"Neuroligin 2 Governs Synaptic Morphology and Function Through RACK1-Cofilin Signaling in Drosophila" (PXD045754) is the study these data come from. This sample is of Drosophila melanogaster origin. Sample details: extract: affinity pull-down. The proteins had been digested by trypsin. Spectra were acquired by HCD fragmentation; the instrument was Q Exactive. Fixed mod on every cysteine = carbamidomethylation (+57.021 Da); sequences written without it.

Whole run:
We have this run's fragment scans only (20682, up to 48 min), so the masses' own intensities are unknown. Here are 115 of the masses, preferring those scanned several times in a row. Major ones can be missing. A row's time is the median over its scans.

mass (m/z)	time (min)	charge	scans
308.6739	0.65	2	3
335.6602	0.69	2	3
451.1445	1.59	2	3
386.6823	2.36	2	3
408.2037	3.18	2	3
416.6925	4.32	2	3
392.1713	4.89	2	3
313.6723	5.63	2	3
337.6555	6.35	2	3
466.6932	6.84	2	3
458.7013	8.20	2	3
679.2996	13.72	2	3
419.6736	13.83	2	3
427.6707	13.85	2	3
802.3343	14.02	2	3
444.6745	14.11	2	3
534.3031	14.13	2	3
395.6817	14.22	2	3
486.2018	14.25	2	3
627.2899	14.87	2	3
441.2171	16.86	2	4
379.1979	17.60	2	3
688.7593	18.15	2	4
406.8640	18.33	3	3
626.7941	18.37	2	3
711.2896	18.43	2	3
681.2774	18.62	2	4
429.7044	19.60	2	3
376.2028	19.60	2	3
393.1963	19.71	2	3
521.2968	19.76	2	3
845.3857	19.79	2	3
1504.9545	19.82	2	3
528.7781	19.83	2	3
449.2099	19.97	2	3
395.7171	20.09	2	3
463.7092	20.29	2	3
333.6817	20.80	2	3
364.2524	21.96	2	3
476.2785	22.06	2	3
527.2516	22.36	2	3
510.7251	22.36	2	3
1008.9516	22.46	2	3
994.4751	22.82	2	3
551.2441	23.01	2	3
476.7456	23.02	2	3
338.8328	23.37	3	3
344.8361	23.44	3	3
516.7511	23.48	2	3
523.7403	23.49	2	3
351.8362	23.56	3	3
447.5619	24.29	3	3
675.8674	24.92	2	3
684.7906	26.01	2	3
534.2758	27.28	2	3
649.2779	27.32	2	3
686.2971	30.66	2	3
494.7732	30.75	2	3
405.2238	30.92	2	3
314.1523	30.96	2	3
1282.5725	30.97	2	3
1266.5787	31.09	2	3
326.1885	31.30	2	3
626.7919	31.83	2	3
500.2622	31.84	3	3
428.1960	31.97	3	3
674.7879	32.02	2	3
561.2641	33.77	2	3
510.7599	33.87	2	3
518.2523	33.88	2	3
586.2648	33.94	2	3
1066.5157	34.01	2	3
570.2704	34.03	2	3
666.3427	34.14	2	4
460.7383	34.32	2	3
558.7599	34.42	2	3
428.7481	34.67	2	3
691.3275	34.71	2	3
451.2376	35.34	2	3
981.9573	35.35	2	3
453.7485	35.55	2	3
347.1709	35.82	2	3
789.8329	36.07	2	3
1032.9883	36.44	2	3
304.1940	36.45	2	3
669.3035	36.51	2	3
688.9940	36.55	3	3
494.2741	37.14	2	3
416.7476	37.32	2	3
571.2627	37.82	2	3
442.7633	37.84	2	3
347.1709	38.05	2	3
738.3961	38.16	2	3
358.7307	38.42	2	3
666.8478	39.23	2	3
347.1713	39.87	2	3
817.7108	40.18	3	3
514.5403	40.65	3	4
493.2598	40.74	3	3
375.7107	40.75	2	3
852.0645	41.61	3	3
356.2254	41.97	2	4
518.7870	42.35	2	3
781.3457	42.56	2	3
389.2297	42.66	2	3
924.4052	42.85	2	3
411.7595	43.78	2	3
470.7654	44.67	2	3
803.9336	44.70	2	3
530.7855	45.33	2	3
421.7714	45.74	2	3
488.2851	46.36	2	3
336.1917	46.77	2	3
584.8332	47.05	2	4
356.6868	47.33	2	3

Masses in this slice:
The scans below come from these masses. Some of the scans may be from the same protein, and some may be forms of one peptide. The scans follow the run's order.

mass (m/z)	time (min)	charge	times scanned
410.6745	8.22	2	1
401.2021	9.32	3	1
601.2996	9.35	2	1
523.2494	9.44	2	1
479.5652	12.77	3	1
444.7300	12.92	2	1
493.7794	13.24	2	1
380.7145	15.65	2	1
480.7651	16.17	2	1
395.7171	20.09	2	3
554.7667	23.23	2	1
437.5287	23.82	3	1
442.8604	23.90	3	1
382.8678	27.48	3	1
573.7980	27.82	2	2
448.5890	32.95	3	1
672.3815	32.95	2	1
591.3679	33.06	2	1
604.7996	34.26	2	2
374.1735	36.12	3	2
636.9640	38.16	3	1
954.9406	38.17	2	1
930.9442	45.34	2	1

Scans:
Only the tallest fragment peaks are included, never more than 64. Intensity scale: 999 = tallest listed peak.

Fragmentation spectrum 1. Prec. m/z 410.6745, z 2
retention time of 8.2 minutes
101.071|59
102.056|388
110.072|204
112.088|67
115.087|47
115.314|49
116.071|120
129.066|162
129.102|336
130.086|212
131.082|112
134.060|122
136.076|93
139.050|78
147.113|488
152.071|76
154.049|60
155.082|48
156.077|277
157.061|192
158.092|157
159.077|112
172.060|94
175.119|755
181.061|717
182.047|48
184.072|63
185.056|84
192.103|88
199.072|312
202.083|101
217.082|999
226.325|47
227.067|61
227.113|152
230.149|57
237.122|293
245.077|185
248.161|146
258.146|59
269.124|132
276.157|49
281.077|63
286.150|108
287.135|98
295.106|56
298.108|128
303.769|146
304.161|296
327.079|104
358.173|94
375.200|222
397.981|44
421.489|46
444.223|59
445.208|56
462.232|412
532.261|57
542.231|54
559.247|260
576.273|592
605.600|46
Explained peaks: 175.119 y1 +R; 304.161 y2 +E; 375.200 y3 +A; 462.232 y4 +S; 576.273 y5 +N; 245.077 b2 +DE; 158.092 y1-17; 286.150 y2-18; 287.135 y2-17; 358.173 y3-17; 444.223 y4-18; 445.208 y4-17; 559.247 y5-17; 227.067 b2-18; 217.082 a2; 131.082 int. SA-28; 159.077 int. SA; 184.072 int. NS-18; 202.083 int. NS; 102.056 Imm-E; 112.088 Imm-R-17
Peptide call: DENSAER
Assignment confidence: 99%
Source protein: Succinate dehydrogenase [ubiquinone] iron-sulfur subunit, mitochondrial (SdhB, P21914)

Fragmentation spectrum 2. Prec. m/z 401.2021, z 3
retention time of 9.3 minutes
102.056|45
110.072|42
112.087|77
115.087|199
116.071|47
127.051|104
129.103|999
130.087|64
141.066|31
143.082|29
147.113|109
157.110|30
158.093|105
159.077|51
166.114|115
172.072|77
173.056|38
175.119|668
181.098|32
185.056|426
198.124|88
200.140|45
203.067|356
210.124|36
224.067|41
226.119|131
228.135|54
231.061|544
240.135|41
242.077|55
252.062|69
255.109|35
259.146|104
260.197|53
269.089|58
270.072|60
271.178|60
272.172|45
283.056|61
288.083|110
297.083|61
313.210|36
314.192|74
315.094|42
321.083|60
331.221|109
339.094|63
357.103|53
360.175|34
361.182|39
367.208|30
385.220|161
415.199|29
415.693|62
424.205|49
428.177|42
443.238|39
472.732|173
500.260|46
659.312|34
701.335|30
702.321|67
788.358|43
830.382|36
Explained peaks: 175.119 y1 +R; 331.221 y2 +R; 166.114 y2(2+); 259.146 y4(2+) +AD; 360.175 y6(2+) +SD; 424.205 y7(2+) +Q; 472.732 y8(2+) +P; 157.110 y1-18; 158.093 y1-17; 313.210 y2-18; 314.192 y2-17; 500.260 y4-17; 701.335 y6-18; 702.321 y6-17; 830.382 y7-17; 415.199 y7-18(2+); 415.693 y7-17(2+); 240.135 b2-18; 102.056 a1; 428.177 int. PQSD; 112.087 Imm-R-17
Peptide call: [+42.0106]-SKPQSDADRR
Assignment confidence: 98%
Source protein: Glycogen phosphorylase (Glyp, Q9XTL9)

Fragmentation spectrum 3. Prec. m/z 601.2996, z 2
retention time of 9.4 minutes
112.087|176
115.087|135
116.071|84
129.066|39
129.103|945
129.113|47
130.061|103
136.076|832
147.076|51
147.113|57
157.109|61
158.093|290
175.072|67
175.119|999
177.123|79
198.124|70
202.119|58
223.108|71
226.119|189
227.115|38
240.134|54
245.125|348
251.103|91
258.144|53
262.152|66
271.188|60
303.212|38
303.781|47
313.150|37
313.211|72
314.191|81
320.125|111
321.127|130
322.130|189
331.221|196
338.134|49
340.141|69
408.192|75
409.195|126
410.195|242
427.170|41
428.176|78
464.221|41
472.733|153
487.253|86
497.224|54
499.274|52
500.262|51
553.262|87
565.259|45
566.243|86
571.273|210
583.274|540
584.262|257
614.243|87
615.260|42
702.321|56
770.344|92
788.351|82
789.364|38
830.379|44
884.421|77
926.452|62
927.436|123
Same neutral mass as scan 2, at another charge and at about the same time. Shared peaks include scan 2's y1, y2 and y8(2+).
Explained peaks: 175.119 y1 +R; 331.221 y2 +R; 472.733 y8(2+); 258.144 b2 +[+42.0106]-SK; 157.109 y1-18; 158.093 y1-17; 313.211 y2-18; 314.191 y2-17; 499.274 y4-18; 500.262 y4-17; 702.321 y6-17; 830.379 y7-17; 926.452 y8-18; 927.436 y8-17; 464.221 y8-17(2+); 240.134 b2-18; 553.262 b5-17; 313.150 int. PQS; 428.176 int. PQSD; 614.243 int. PQSDAD; 112.087 Imm-R-17; 129.113 Imm-R
Peptide call: [+42.0106]-SKPQSDADRR
Assignment confidence: 90%
Source protein: Glycogen phosphorylase (Glyp, Q9XTL9)

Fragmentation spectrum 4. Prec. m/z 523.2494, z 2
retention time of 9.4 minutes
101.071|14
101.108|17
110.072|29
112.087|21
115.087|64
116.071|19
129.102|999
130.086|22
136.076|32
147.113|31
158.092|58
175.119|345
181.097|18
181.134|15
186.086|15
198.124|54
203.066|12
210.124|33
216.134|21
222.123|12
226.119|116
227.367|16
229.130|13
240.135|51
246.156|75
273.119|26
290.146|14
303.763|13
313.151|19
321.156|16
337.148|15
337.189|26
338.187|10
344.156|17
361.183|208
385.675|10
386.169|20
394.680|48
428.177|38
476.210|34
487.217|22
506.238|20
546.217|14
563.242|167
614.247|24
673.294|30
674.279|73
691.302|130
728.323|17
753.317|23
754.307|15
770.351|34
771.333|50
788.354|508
Explained peaks: 175.119 y1 +R; 290.146 y2 +D; 361.183 y3 +A; 476.210 y4 +D; 563.242 y5 +S; 691.302 y6 +Q; 788.354 y7 +P; 394.680 y7(2+); 158.092 y1-17; 273.119 y2-17; 344.156 y3-17; 546.217 y5-17; 673.294 y6-18; 674.279 y6-17; 337.148 y6-18(2+); 771.333 y7-17; 385.675 y7-18(2+); 386.169 y7-17(2+); 240.135 b2-18; 337.189 b3-18; 198.124 int. PQ-28; 203.066 int. SD; 226.119 int. PQ; 313.151 int. PQS; 428.177 int. PQSD; 614.247 int. PQSDAD; 101.071 Imm-Q; 101.108 Imm-K; 112.087 Imm-R-17
Peptide call: [+42.0106]-SKPQSDADR
Assignment confidence: 99%
Source protein: Glycogen phosphorylase (Glyp, Q9XTL9)

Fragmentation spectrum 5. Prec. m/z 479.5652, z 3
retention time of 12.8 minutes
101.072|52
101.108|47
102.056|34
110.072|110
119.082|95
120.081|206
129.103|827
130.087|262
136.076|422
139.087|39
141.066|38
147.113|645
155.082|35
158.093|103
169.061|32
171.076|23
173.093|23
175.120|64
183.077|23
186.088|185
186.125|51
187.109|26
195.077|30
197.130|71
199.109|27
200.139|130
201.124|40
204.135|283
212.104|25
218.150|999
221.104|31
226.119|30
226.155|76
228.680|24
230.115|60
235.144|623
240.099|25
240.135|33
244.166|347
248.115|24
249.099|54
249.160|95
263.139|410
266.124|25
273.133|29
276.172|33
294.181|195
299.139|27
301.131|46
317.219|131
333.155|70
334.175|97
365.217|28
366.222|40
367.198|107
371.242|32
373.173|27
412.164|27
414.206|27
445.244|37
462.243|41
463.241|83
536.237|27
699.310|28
Explained peaks: 147.113 y1 +K; 244.166 y2 +P; 230.115 b2 +TQ; 248.115 b4(2+) +QH; 129.103 y1-18; 130.087 y1-17; 226.155 y2-18; 235.144 y4-18(2+); 212.104 b2-18; 373.173 int. EKD; 536.237 int. YEKD; 101.072 Imm-Q; 101.108 Imm-K; 102.056 Imm-E; 110.072 Imm-H; 136.076 Imm-Y
Peptide call: TQQHYYEKDPK
Assignment confidence: 30%
Source protein: Glycogen phosphorylase (Glyp, Q9XTL9), if the peptide is right

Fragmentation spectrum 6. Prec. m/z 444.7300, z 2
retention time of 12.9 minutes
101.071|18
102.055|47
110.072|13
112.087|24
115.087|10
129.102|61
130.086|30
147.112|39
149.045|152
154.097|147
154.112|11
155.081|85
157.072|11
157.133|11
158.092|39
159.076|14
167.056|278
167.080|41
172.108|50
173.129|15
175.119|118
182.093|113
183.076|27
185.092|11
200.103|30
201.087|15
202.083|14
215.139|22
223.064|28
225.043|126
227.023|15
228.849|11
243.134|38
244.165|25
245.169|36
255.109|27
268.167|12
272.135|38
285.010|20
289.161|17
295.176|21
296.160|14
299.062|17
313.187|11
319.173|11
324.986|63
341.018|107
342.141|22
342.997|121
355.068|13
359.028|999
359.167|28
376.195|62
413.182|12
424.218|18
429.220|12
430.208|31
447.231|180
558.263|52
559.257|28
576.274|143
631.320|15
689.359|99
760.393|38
Explained peaks: 175.119 y1 +R; 319.173 y3 +SG; 576.274 y5 +QE; 689.359 y6 +L; 760.393 y7 +A; 200.103 b2 +QA; 313.187 b3 +L; 158.092 y1-17; 430.208 y4-18; 558.263 y5-18; 182.093 b2-18; 183.076 b2-17; 295.176 b3-18; 296.160 b3-17; 424.218 b4-17; 101.071 a1; 172.108 a2; 102.055 Imm-E; 112.087 Imm-R-17
Peptide call: QALQESGR
Assignment confidence: 90%
Lower-ranked matches: QALEQSGR, 10%
The peaks leave doubt about the order of one residue pair.
Source protein: Chronophage, isoform K (Cph, A0A499JF18)

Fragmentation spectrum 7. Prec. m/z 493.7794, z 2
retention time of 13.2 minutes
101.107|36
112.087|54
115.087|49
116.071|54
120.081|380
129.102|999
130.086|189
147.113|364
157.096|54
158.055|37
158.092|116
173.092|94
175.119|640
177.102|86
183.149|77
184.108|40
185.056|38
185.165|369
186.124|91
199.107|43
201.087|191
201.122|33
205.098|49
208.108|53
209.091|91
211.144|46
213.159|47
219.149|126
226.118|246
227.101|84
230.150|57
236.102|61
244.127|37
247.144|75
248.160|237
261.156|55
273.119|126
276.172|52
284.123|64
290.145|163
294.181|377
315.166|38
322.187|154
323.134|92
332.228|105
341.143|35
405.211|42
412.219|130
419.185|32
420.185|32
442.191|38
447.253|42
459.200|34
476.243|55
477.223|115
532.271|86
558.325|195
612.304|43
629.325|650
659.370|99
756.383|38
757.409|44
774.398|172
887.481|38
Explained peaks: 147.113 y1 +K; 332.228 y3 +GK; 558.325 y5 +PE; 659.370 y6 +T; 774.398 y7 +D; 887.481 y8 +I; 213.159 b2 +VI; 129.102 y1-18; 130.086 y1-17; 756.383 y7-18; 185.165 a2; 284.123 int. PEG; 315.166 int. EGK; 412.219 int. PEGK; 101.107 Imm-K
Peptide call: VIDTPEGKK
Assignment confidence: 99%
Source protein: Glycogen phosphorylase (Glyp, Q9XTL9)

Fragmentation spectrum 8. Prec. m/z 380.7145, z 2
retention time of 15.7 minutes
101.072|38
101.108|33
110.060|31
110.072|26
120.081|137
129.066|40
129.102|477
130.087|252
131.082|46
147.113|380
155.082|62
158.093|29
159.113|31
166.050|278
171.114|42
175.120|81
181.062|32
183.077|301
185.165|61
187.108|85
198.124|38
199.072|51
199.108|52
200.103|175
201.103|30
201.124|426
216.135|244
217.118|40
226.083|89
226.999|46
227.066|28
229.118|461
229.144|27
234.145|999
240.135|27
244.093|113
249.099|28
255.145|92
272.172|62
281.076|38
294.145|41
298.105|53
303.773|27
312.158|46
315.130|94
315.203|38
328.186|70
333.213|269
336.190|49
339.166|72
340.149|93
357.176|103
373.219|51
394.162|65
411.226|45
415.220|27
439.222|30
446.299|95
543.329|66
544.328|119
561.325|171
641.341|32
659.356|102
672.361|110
Explained peaks: 147.113 y1 +K; 234.145 y2 +S; 333.213 y3 +V; 446.299 y4 +L; 561.325 y5 +D; 200.103 b2 +AQ; 315.130 b3 +D; 129.102 y1-18; 130.087 y1-17; 216.135 y2-18; 217.118 y2-17; 315.203 y3-18; 672.361 y6-17; 336.190 y6-18(2+); 183.077 b2-17; 298.105 b3-17; 159.113 int. VS-28; 187.108 int. VS; 201.124 int. DL-28; 229.118 int. DL; 244.093 int. QD; 328.186 int. DLV; 357.176 int. QDL; 415.220 int. DLVS; 101.072 Imm-Q; 101.108 Imm-K; 201.103 b2+i
Peptide call: AQDLVSK
Assignment confidence: 99%
Source protein: Glycogen phosphorylase (Glyp, Q9XTL9)

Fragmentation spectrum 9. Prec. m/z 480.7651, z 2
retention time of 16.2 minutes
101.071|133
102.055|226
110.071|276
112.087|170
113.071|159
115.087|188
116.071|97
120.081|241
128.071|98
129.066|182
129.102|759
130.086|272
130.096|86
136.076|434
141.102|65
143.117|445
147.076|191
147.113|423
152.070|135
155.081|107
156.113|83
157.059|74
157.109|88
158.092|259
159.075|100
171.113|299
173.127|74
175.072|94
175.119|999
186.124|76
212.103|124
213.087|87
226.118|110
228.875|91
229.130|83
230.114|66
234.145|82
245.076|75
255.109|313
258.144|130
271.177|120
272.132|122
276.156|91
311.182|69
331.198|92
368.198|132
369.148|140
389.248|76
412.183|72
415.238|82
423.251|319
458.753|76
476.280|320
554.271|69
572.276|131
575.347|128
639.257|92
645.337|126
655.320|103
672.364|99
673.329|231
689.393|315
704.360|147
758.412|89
Explained peaks: 175.119 y1 +R; 389.248 y3 +TL; 476.280 y4 +S; 575.347 y5 +V; 689.393 y6 +N; 423.251 y7(2+) +R; 272.132 b2 +DR; 572.276 b5 +NVS; 673.329 b6 +T; 157.109 y1-18; 158.092 y1-17; 271.177 y2-17; 672.364 y6-17; 255.109 b2-17; 369.148 b3-17; 554.271 b5-18; 655.320 b6-18; 112.087 Imm-R-17
Peptide call: DRNVSTLR
Assignment confidence: 99%
Source protein: Glycogen phosphorylase (Glyp, Q9XTL9)

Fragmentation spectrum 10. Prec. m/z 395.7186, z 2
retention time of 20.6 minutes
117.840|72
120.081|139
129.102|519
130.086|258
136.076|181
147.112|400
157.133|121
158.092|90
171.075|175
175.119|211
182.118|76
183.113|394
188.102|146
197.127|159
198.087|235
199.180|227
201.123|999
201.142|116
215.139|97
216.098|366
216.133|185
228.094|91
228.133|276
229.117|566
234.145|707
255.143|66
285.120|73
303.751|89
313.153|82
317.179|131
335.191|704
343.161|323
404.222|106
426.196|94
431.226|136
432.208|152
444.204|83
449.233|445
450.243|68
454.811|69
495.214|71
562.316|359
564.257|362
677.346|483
Explained peaks: 147.112 y1 +K; 234.145 y2 +S; 335.191 y3 +T; 449.233 y4 +N; 562.316 y5 +I; 677.346 y6 +D; 229.117 b2 +ID; 129.102 y1-18; 130.086 y1-17; 216.133 y2-18; 317.179 y3-18; 431.226 y4-18; 432.208 y4-17; 201.123 a2; 188.102 int. NT-28; 198.087 int. NT-18; 216.098 int. NT; 228.133 int. IN; 343.161 int. DIN; 444.204 int. DINT
Peptide call: IDINTSK
Assignment confidence: 99%
Source protein: Succinate dehydrogenase [ubiquinone] iron-sulfur subunit, mitochondrial (SdhB, P21914)

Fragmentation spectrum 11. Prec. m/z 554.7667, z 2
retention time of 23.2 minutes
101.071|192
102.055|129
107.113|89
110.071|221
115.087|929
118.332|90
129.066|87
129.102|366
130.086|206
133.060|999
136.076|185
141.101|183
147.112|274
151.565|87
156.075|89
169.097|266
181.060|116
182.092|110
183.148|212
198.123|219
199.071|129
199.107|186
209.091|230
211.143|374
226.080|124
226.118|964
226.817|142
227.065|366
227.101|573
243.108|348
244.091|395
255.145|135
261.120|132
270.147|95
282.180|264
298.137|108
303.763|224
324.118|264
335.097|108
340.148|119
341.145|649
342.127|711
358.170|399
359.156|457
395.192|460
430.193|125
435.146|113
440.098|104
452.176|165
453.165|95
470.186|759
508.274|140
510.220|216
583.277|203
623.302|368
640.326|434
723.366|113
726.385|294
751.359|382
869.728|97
Explained peaks: 133.060 y1 +N; 261.120 y2 +Q; 358.170 y3 +P; 211.143 b2 +LP; 282.180 b3 +A; 508.274 b5 +PE; 623.302 b6 +D; 751.359 b7 +Q; 243.108 y2-18; 244.091 y2-17; 341.145 y3-17; 183.148 a2; 723.366 a7; 298.137 int. APE; 324.118 int. PED-18; 342.127 int. PED; 395.192 int. PAPE; 470.186 int. PEDQ; 510.220 int. PAPED; 101.071 Imm-Q; 102.055 Imm-E
Peptide call: LPAPEDQPQN
Assignment confidence: 99%
Source protein: Glycogen phosphorylase (Glyp, Q9XTL9)

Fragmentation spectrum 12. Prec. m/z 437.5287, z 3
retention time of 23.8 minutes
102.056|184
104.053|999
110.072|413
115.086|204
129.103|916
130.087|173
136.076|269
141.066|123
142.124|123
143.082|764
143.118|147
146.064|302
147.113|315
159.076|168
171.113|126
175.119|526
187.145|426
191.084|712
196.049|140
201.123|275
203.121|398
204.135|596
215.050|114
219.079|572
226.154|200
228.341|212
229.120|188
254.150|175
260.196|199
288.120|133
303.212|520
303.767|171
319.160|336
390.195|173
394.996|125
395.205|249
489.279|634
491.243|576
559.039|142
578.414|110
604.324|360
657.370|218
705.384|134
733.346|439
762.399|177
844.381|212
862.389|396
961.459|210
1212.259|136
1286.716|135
Explained peaks: 175.119 y1 +R; 303.212 y2 +K; 489.279 y4 +GE; 733.346 y6 +ED; 862.389 y7 +E; 961.459 y8 +V; 219.079 b2 +MS; 844.381 y7-18; 191.084 a2; 102.056 Imm-E; 104.053 Imm-M
Peptide call: MSMVEEDGEKR
Assignment confidence: 99%
Source protein: Glycogen phosphorylase (Glyp, Q9XTL9)
Further peaks fit a co-eluting peptide: LGTITADGK (2+, m/z 438.24): 147.113 y1; 171.113 b2; 204.135 y2; 319.160 y3; 390.195 y4; 491.243 y5; 762.399 y8

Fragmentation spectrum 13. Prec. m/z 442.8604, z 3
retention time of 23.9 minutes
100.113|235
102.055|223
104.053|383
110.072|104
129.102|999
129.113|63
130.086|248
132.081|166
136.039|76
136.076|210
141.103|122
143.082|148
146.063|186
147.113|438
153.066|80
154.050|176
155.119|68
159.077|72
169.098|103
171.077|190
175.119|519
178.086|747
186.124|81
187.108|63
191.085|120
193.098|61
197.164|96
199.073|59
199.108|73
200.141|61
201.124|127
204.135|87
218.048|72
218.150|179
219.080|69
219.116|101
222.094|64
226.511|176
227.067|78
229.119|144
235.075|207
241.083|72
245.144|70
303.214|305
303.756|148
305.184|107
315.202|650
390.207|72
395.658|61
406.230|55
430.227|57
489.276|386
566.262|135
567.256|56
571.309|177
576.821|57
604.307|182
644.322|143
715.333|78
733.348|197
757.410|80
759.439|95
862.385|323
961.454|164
Compared with scan 12, this peptide measures about 16.00 Da heavier. Shared peaks include that scan's y1, y2, y4, y6, y7 and y8. Moved by the same mass: that scan's b2 to 235.075.
Explained peaks: 175.119 y1 +R; 303.214 y2 +K; 489.276 y4 +GE; 245.144 y4(2+); 604.307 y5 +D; 733.348 y6 +E; 862.385 y7 +E; 961.454 y8 +V; 235.075 b2 +M[+15.9949]S; 715.333 y6-18; 171.077 b2-64; 102.055 Imm-E; 104.053 Imm-M; 129.113 Imm-R
Peptide call: M[+15.9949]SMVEEDGEKR
Assignment confidence: 70%
Lower-ranked matches: MSM[+15.9949]VEEDGEKR, 30%
Same sequence; the site is what is uncertain.
Source protein: Glycogen phosphorylase (Glyp, Q9XTL9)
Further peaks fit a co-eluting peptide: KLDVDPAK (2+, m/z 443.26): 147.113 y1; 218.150 y2; 315.202 y3; 430.227 y4; 571.309 b5; 644.322 y6; 757.410 y7

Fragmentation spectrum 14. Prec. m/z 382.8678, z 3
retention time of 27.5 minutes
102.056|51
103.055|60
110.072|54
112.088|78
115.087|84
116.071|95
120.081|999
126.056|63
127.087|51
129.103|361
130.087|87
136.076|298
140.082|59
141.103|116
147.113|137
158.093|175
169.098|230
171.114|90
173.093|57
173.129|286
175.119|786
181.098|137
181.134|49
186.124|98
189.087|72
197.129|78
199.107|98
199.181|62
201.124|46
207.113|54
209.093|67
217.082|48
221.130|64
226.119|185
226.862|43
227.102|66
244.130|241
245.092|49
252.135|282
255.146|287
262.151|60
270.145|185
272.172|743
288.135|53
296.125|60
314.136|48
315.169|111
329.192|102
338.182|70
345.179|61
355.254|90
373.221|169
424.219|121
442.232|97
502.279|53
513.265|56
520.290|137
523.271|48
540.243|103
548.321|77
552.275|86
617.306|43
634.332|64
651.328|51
Explained peaks: 175.119 y1 +R; 272.172 y2 +P; 373.221 y3 +T; 520.290 y4 +F; 634.332 y5 +N; 244.130 b2 +KD; 442.232 b4 +PT; 513.265 b5 +A; 158.093 y1-17; 255.146 y2-17; 502.279 y4-18; 252.135 y4-17(2+); 617.306 y5-17; 226.119 b2-18; 227.102 b2-17; 424.219 b4-18; 171.114 int. PT-28; 173.093 int. TA; 181.098 int. PT-18; 199.107 int. PT; 270.145 int. PTA; 296.125 int. DPT-18; 314.136 int. DPT; 112.088 Imm-R-17; 120.081 Imm-F
Peptide call: KDPTANFTPR
Assignment confidence: 99%
Source protein: Glycogen phosphorylase (Glyp, Q9XTL9)

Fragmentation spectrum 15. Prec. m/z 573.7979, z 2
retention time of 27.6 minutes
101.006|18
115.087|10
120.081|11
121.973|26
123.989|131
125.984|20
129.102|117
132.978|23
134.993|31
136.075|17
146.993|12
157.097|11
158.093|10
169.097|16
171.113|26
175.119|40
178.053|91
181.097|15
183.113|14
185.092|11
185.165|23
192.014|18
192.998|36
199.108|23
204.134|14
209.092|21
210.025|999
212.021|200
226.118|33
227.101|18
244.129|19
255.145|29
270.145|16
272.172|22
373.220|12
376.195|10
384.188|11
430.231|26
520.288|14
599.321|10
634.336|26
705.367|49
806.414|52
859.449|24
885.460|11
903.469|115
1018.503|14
The same neutral mass as scan 14, at another charge and at about the same time. Shared peaks include that scan's b2, y1, y2, y3, y4 and y5.
Explained peaks: 175.119 y1 +R; 272.172 y2 +P; 373.220 y3 +T; 520.288 y4 +F; 634.336 y5 +N; 705.367 y6 +A; 806.414 y7 +T; 903.469 y8 +P; 1018.503 y9 +D; 244.129 b2 +KD; 158.093 y1-17; 255.145 y2-17; 885.460 y8-18; 226.118 b2-18; 227.101 b2-17; 120.081 Imm-F
Peptide call: KDPTANFTPR
Assignment confidence: 99%
Source protein: Glycogen phosphorylase (Glyp, Q9XTL9)

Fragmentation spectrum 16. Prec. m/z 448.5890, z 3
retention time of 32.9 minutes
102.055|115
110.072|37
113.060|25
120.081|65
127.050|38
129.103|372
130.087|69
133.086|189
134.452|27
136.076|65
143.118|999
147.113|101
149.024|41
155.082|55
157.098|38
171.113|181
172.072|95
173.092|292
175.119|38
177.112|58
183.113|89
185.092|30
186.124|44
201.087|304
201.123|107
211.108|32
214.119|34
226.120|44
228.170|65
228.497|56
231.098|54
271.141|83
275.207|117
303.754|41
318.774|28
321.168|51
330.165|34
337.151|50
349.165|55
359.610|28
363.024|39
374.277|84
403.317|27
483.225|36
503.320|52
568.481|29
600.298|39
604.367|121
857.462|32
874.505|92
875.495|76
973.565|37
Explained peaks: 147.113 y1 +K; 275.207 y2 +K; 374.277 y3 +V; 503.320 y4 +E; 604.367 y5 +T; 874.505 y8 +GNV; 973.565 y9 +V; 171.113 b2 +GI; 129.103 y1-18; 130.087 y1-17; 143.118 a2; 271.141 int. VGN; 330.165 int. VTE; 102.055 Imm-E
Peptide call: GIAEVGNVTEVKK
Assignment confidence: 99%
Source protein: Glycogen phosphorylase (Glyp, Q9XTL9)

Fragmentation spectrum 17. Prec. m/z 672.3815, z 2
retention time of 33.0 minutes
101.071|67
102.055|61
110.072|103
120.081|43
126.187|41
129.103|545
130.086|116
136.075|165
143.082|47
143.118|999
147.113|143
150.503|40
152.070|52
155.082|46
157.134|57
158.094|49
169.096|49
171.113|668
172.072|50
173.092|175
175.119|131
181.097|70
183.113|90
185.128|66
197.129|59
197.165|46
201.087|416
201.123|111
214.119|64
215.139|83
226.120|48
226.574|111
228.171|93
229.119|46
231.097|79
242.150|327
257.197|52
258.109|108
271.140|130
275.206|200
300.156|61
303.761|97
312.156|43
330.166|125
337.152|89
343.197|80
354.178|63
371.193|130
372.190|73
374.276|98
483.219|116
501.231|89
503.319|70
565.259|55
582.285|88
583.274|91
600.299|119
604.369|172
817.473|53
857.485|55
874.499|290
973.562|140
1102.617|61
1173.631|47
The same neutral mass as scan 16, in a different charge state and at about the same time. Recurring here: that scan's b2, y1, y2, y3, y4, y5, y8 and y9.
Explained peaks: 147.113 y1 +K; 275.206 y2 +K; 374.276 y3 +V; 503.319 y4 +E; 604.369 y5 +T; 817.473 y7 +NV; 874.499 y8 +G; 973.562 y9 +V; 1102.617 y10 +E; 171.113 b2 +GI; 242.150 b3 +A; 371.193 b4 +E; 129.103 y1-18; 130.086 y1-17; 257.197 y2-18; 143.118 a2; 343.197 a4; 157.134 int. IA-28; 172.072 int. GN; 173.092 int. AE-28; 183.113 int. VT-18; 185.128 int. IA; 201.087 int. AE; 201.123 int. VT; 214.119 int. NV; 228.171 int. VK; 229.119 int. EV; 231.097 int. TE; 271.140 int. VGN; 300.156 int. AEV; 312.156 int. VTE-18; 330.166 int. VTE; 372.190 int. GNVT; 102.055 Imm-E
Peptide call: GIAEVGNVTEVKK
Assignment confidence: 99%
Source protein: Glycogen phosphorylase (Glyp, Q9XTL9)

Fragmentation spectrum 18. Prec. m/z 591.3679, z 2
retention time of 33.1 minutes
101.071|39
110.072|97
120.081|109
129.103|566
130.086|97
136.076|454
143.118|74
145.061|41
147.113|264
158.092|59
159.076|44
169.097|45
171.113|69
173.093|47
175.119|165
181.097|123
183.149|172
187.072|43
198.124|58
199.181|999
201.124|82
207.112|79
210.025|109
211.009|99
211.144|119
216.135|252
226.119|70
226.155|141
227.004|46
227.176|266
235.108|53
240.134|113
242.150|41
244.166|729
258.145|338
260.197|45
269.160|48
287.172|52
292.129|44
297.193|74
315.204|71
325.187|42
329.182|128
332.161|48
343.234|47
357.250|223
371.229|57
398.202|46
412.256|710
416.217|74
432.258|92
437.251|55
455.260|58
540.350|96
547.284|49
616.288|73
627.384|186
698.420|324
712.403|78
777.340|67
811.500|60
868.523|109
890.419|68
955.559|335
Explained peaks: 147.113 y1 +K; 244.166 y2 +P; 315.204 y3 +A; 412.256 y4 +P; 540.350 y5 +K; 627.384 y6 +S; 698.420 y7 +A; 811.500 y8 +L; 868.523 y9 +G; 955.559 y10 +S; 227.176 b2 +LL; 371.229 b4 +SG; 129.103 y1-18; 130.086 y1-17; 226.155 y2-18; 297.193 y3-18; 199.181 a2; 343.234 a4; 143.118 int. GL-28; 145.061 int. SG; 159.076 int. AS; 169.097 int. PA; 171.113 int. GL; 198.124 int. SK-18; 201.124 int. LS; 216.135 int. SK; 240.134 int. LSG-18; 242.150 int. GLA; 258.145 int. LSG; 269.160 int. ASK-18; 287.172 int. ASK; 329.182 int. SGLA
Peptide call: LLSGLASKPAPK
Assignment confidence: 99%
Source protein: Succinate dehydrogenase [ubiquinone] iron-sulfur subunit, mitochondrial (SdhB, P21914)
Further peaks fit a co-eluting peptide: YQLDDDASVR (2+, m/z 591.27): 175.119 y1; 292.129 b2; 432.258 y4; 547.284 y5; 777.340 y7; 890.419 y8

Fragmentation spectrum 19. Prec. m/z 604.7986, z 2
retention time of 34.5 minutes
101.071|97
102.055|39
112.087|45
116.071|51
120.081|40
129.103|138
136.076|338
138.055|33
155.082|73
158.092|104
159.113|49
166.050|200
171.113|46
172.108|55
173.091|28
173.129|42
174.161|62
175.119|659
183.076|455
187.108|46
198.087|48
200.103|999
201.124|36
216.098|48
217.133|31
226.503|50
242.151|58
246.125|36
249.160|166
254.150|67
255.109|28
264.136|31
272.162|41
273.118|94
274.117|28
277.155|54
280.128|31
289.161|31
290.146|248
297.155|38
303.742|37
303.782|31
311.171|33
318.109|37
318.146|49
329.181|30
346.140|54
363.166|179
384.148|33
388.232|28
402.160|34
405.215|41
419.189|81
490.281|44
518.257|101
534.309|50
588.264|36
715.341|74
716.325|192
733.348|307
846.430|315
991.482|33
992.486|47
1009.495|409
Explained peaks: 175.119 y1 +R; 290.146 y2 +D; 419.189 y3 +E; 518.257 y4 +V; 733.348 y6 +QS; 846.430 y7 +L; 1009.495 y8 +Y; 200.103 b2 +AQ; 363.166 b3 +Y; 158.092 y1-17; 273.118 y2-17; 402.160 y3-17; 588.264 y5-17; 715.341 y6-18; 716.325 y6-17; 991.482 y8-18; 183.076 b2-17; 346.140 b3-17; 172.108 a2; 159.113 int. SV-28; 187.108 int. SV; 198.087 int. QS-18; 216.098 int. QS; 242.151 int. LQ; 249.160 int. YL-28; 277.155 int. YL; 311.171 int. LQS-18; 329.181 int. LQS; 405.215 int. QYL; 101.071 Imm-Q; 102.055 Imm-E; 112.087 Imm-R-17; 136.076 Imm-Y
Peptide call: AQYLQSVEDR
Assignment confidence: 99%
Source protein: Succinate dehydrogenase [ubiquinone] iron-sulfur subunit, mitochondrial (SdhB, P21914)

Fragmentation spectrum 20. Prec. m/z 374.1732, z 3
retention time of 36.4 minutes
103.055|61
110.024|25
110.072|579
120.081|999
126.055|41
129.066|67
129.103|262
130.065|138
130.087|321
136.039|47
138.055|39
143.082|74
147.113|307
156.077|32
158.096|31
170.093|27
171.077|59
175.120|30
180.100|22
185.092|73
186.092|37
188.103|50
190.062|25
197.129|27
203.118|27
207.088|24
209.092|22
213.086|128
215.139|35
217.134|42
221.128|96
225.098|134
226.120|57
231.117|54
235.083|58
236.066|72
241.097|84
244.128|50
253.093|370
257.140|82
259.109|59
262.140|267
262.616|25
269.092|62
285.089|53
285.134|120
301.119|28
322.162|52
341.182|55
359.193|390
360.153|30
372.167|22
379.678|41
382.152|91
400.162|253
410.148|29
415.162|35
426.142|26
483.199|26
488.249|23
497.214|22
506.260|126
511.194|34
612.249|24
Explained peaks: 147.113 y1 +K; 262.140 y2 +D; 359.193 y3 +P; 180.100 y3(2+); 506.260 y4 +F; 322.162 y5(2+) +H; 379.678 y6(2+) +D; 129.103 y1-18; 130.087 y1-17; 244.128 y2-18; 341.182 y3-18; 488.249 y4-18; 188.103 a2; 185.092 int. PD-28; 213.086 int. PD; 225.098 int. DH-28; 253.093 int. DH; 257.140 int. HF-28; 285.134 int. HF; 360.153 int. FPD; 400.162 int. FDH; 497.214 int. DHFP; 110.072 Imm-H; 120.081 Imm-F
Peptide call: NTFDHFPDK
Assignment confidence: 99%
Source protein: Glycogen phosphorylase (Glyp, Q9XTL9)

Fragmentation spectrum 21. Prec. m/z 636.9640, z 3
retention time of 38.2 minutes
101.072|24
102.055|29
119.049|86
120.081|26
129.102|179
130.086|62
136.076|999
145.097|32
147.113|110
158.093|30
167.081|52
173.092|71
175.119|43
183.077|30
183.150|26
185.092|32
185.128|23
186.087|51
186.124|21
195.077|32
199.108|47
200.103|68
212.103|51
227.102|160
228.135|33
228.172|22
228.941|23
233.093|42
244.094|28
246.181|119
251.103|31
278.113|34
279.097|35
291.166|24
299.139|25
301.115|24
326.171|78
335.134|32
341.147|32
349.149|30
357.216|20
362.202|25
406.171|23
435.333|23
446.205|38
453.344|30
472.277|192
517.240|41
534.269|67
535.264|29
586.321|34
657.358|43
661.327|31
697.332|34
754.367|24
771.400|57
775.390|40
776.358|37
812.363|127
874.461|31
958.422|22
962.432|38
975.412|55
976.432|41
Explained peaks: 147.113 y1 +K; 246.181 y2 +V; 472.277 y4 +PE; 586.321 y5 +N; 657.358 y6 +A; 771.400 y7 +N; 186.124 b2 +KG; 534.269 b5 +YNA; 697.332 b6 +Y; 812.363 b7 +D; 129.102 y1-18; 130.086 y1-17; 228.172 y2-18; 357.216 y3-18; 446.205 b4-17; 517.240 b5-17; 158.093 int. NA-28; 186.087 int. NA; 199.108 int. PE-28; 212.103 int. NP; 227.102 int. PE; 251.103 int. YD-28; 278.113 int. YN; 279.097 int. YD; 326.171 int. PEV; 335.134 int. GYN; 341.147 int. NPE; 349.149 int. YNA; 406.171 int. GYNA; 102.055 Imm-E; 136.076 Imm-Y
Peptide call: KGYNAYDYYNANPEVK
Assignment confidence: 99%
Source protein: Glycogen phosphorylase (Glyp, Q9XTL9)

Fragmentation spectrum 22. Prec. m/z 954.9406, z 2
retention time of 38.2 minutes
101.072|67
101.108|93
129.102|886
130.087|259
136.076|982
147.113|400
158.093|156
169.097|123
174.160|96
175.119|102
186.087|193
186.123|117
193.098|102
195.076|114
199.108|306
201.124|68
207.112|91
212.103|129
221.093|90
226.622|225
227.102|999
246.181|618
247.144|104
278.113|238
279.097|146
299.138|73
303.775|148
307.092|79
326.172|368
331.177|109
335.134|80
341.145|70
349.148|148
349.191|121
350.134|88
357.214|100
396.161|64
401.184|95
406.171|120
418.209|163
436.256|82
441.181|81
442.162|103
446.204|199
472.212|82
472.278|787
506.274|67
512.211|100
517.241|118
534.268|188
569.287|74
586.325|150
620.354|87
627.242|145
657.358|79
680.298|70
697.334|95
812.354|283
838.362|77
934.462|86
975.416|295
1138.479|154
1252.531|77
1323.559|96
The same neutral mass as scan 21, at another charge and at about the same time. Shared peaks include scan 21's b5, b6, b7, y1, y2, y4, y5 and y6.
Explained peaks: 147.113 y1 +K; 246.181 y2 +V; 472.278 y4 +PE; 586.325 y5 +N; 657.358 y6 +A; 934.462 y8 +YN; 186.123 b2 +KG; 349.191 b3 +Y; 534.268 b5 +NA; 697.334 b6 +Y; 812.354 b7 +D; 975.416 b8 +Y; 1138.479 b9 +Y; 1252.531 b10 +N; 1323.559 b11 +A; 129.102 y1-18; 130.087 y1-17; 357.214 y3-18; 569.287 y5-17; 169.097 b2-17; 331.177 b3-18; 446.204 b4-17; 517.241 b5-17; 680.298 b6-17; 101.108 a1; 506.274 a5; 158.093 int. NA-28; 186.087 int. NA; 193.098 int. GY-28; 199.108 int. PE-28; 212.103 int. NP; 221.093 int. GY; 227.102 int. PE; 278.113 int. YN; 279.097 int. YD; 326.172 int. PEV; 335.134 int. GYN; 341.145 int. NPE; 349.148 int. YNA; 350.134 int. AYD; 406.171 int. GYNA; 441.181 int. YYN; 442.162 int. YDY; 512.211 int. YNAY; 136.076 Imm-Y
Peptide call: KGYNAYDYYNANPEVK
Assignment confidence: 99%
Source protein: Glycogen phosphorylase (Glyp, Q9XTL9)

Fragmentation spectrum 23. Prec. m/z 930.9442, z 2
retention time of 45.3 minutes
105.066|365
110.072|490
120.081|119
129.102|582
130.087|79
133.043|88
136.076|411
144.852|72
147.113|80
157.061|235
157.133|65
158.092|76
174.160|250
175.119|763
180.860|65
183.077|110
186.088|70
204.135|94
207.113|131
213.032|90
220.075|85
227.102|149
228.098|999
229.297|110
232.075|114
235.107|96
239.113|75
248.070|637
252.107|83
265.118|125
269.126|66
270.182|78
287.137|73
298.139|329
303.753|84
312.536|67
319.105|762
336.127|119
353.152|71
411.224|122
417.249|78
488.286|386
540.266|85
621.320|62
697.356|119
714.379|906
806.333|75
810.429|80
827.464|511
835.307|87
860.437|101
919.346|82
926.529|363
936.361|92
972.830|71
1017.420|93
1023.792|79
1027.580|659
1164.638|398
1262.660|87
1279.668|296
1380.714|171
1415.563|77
Explained peaks: 175.119 y1 +R; 417.249 y3 +LE; 488.286 y4 +A; 714.379 y6 +PE; 827.464 y7 +L; 926.529 y8 +V; 1027.580 y9 +T; 1164.638 y10 +H; 248.070 b2 +SC; 319.105 b3 +A; 158.092 y1-17; 287.137 y2-17; 697.356 y6-17; 810.429 y7-17; 1017.420 b9-17; 220.075 a2; 207.113 int. AY-28; 227.102 int. PE; 232.075 int. CA; 235.107 int. AY; 239.113 int. HT; 252.107 int. NH; 265.118 int. YT; 298.139 int. PEA; 411.224 int. LPEA; 540.266 int. PEALE; 110.072 Imm-H; 133.043 Imm-C(cam); 136.076 Imm-Y
Peptide call: SCAYTNHTVLPEALER
Assignment confidence: 90%
Source protein: Glycogen phosphorylase (Glyp, Q9XTL9)

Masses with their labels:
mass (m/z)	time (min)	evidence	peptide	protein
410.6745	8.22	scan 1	DENSAER	SdhB
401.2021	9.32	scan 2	[+42.0106]-SKPQSDADRR	Glyp
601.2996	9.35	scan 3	[+42.0106]-SKPQSDADRR	Glyp
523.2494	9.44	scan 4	[+42.0106]-SKPQSDADR	Glyp
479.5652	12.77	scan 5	TQQHYYEKDPK (only a guess)	Glyp, if the peptide is right
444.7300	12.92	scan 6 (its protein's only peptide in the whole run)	QALQESGR	Cph (rests on one peptide)
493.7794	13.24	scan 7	VIDTPEGKK	Glyp
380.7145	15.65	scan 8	AQDLVSK	Glyp
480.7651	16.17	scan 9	DRNVSTLR	Glyp
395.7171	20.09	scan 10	IDINTSK	SdhB
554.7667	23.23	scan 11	LPAPEDQPQN	Glyp
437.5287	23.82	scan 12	MSMVEEDGEKR	Glyp
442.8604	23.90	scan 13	M[+15.9949]SMVEEDGEKR (site uncertain)	Glyp
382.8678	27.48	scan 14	KDPTANFTPR	Glyp
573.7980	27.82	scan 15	KDPTANFTPR	Glyp
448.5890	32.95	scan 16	GIAEVGNVTEVKK	Glyp
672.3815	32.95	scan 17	GIAEVGNVTEVKK	Glyp
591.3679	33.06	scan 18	LLSGLASKPAPK	SdhB
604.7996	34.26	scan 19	AQYLQSVEDR	SdhB
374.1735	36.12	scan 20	NTFDHFPDK	Glyp
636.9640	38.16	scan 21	KGYNAYDYYNANPEVK	Glyp
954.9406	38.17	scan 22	KGYNAYDYYNANPEVK	Glyp
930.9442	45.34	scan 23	SCAYTNHTVLPEALER	Glyp

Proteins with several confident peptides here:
- Scans 1, 10, 18 and 19: 4 peptides of Succinate dehydrogenase [ubiquinone] iron-sulfur subunit, mitochondrial (SdhB, P21914). These scans cover residues 124-130, 177-186, 233-239 and 278-289 of its 297 residues.
- Scans 2, 3, 4, 7, 8, 9, 11, 12, 13, 14, 15, 16, 17, 20, 21, 22 and 23: 12 peptides of Glycogen phosphorylase (Glyp, Q9XTL9). These scans cover residues 2-11, 18-30, 43-50, 207-215, 325-333, 372-387, 429-439, 593-602, 725-740, 784-790 and 835-844 of its 844 residues. Scan 5 may belong here too.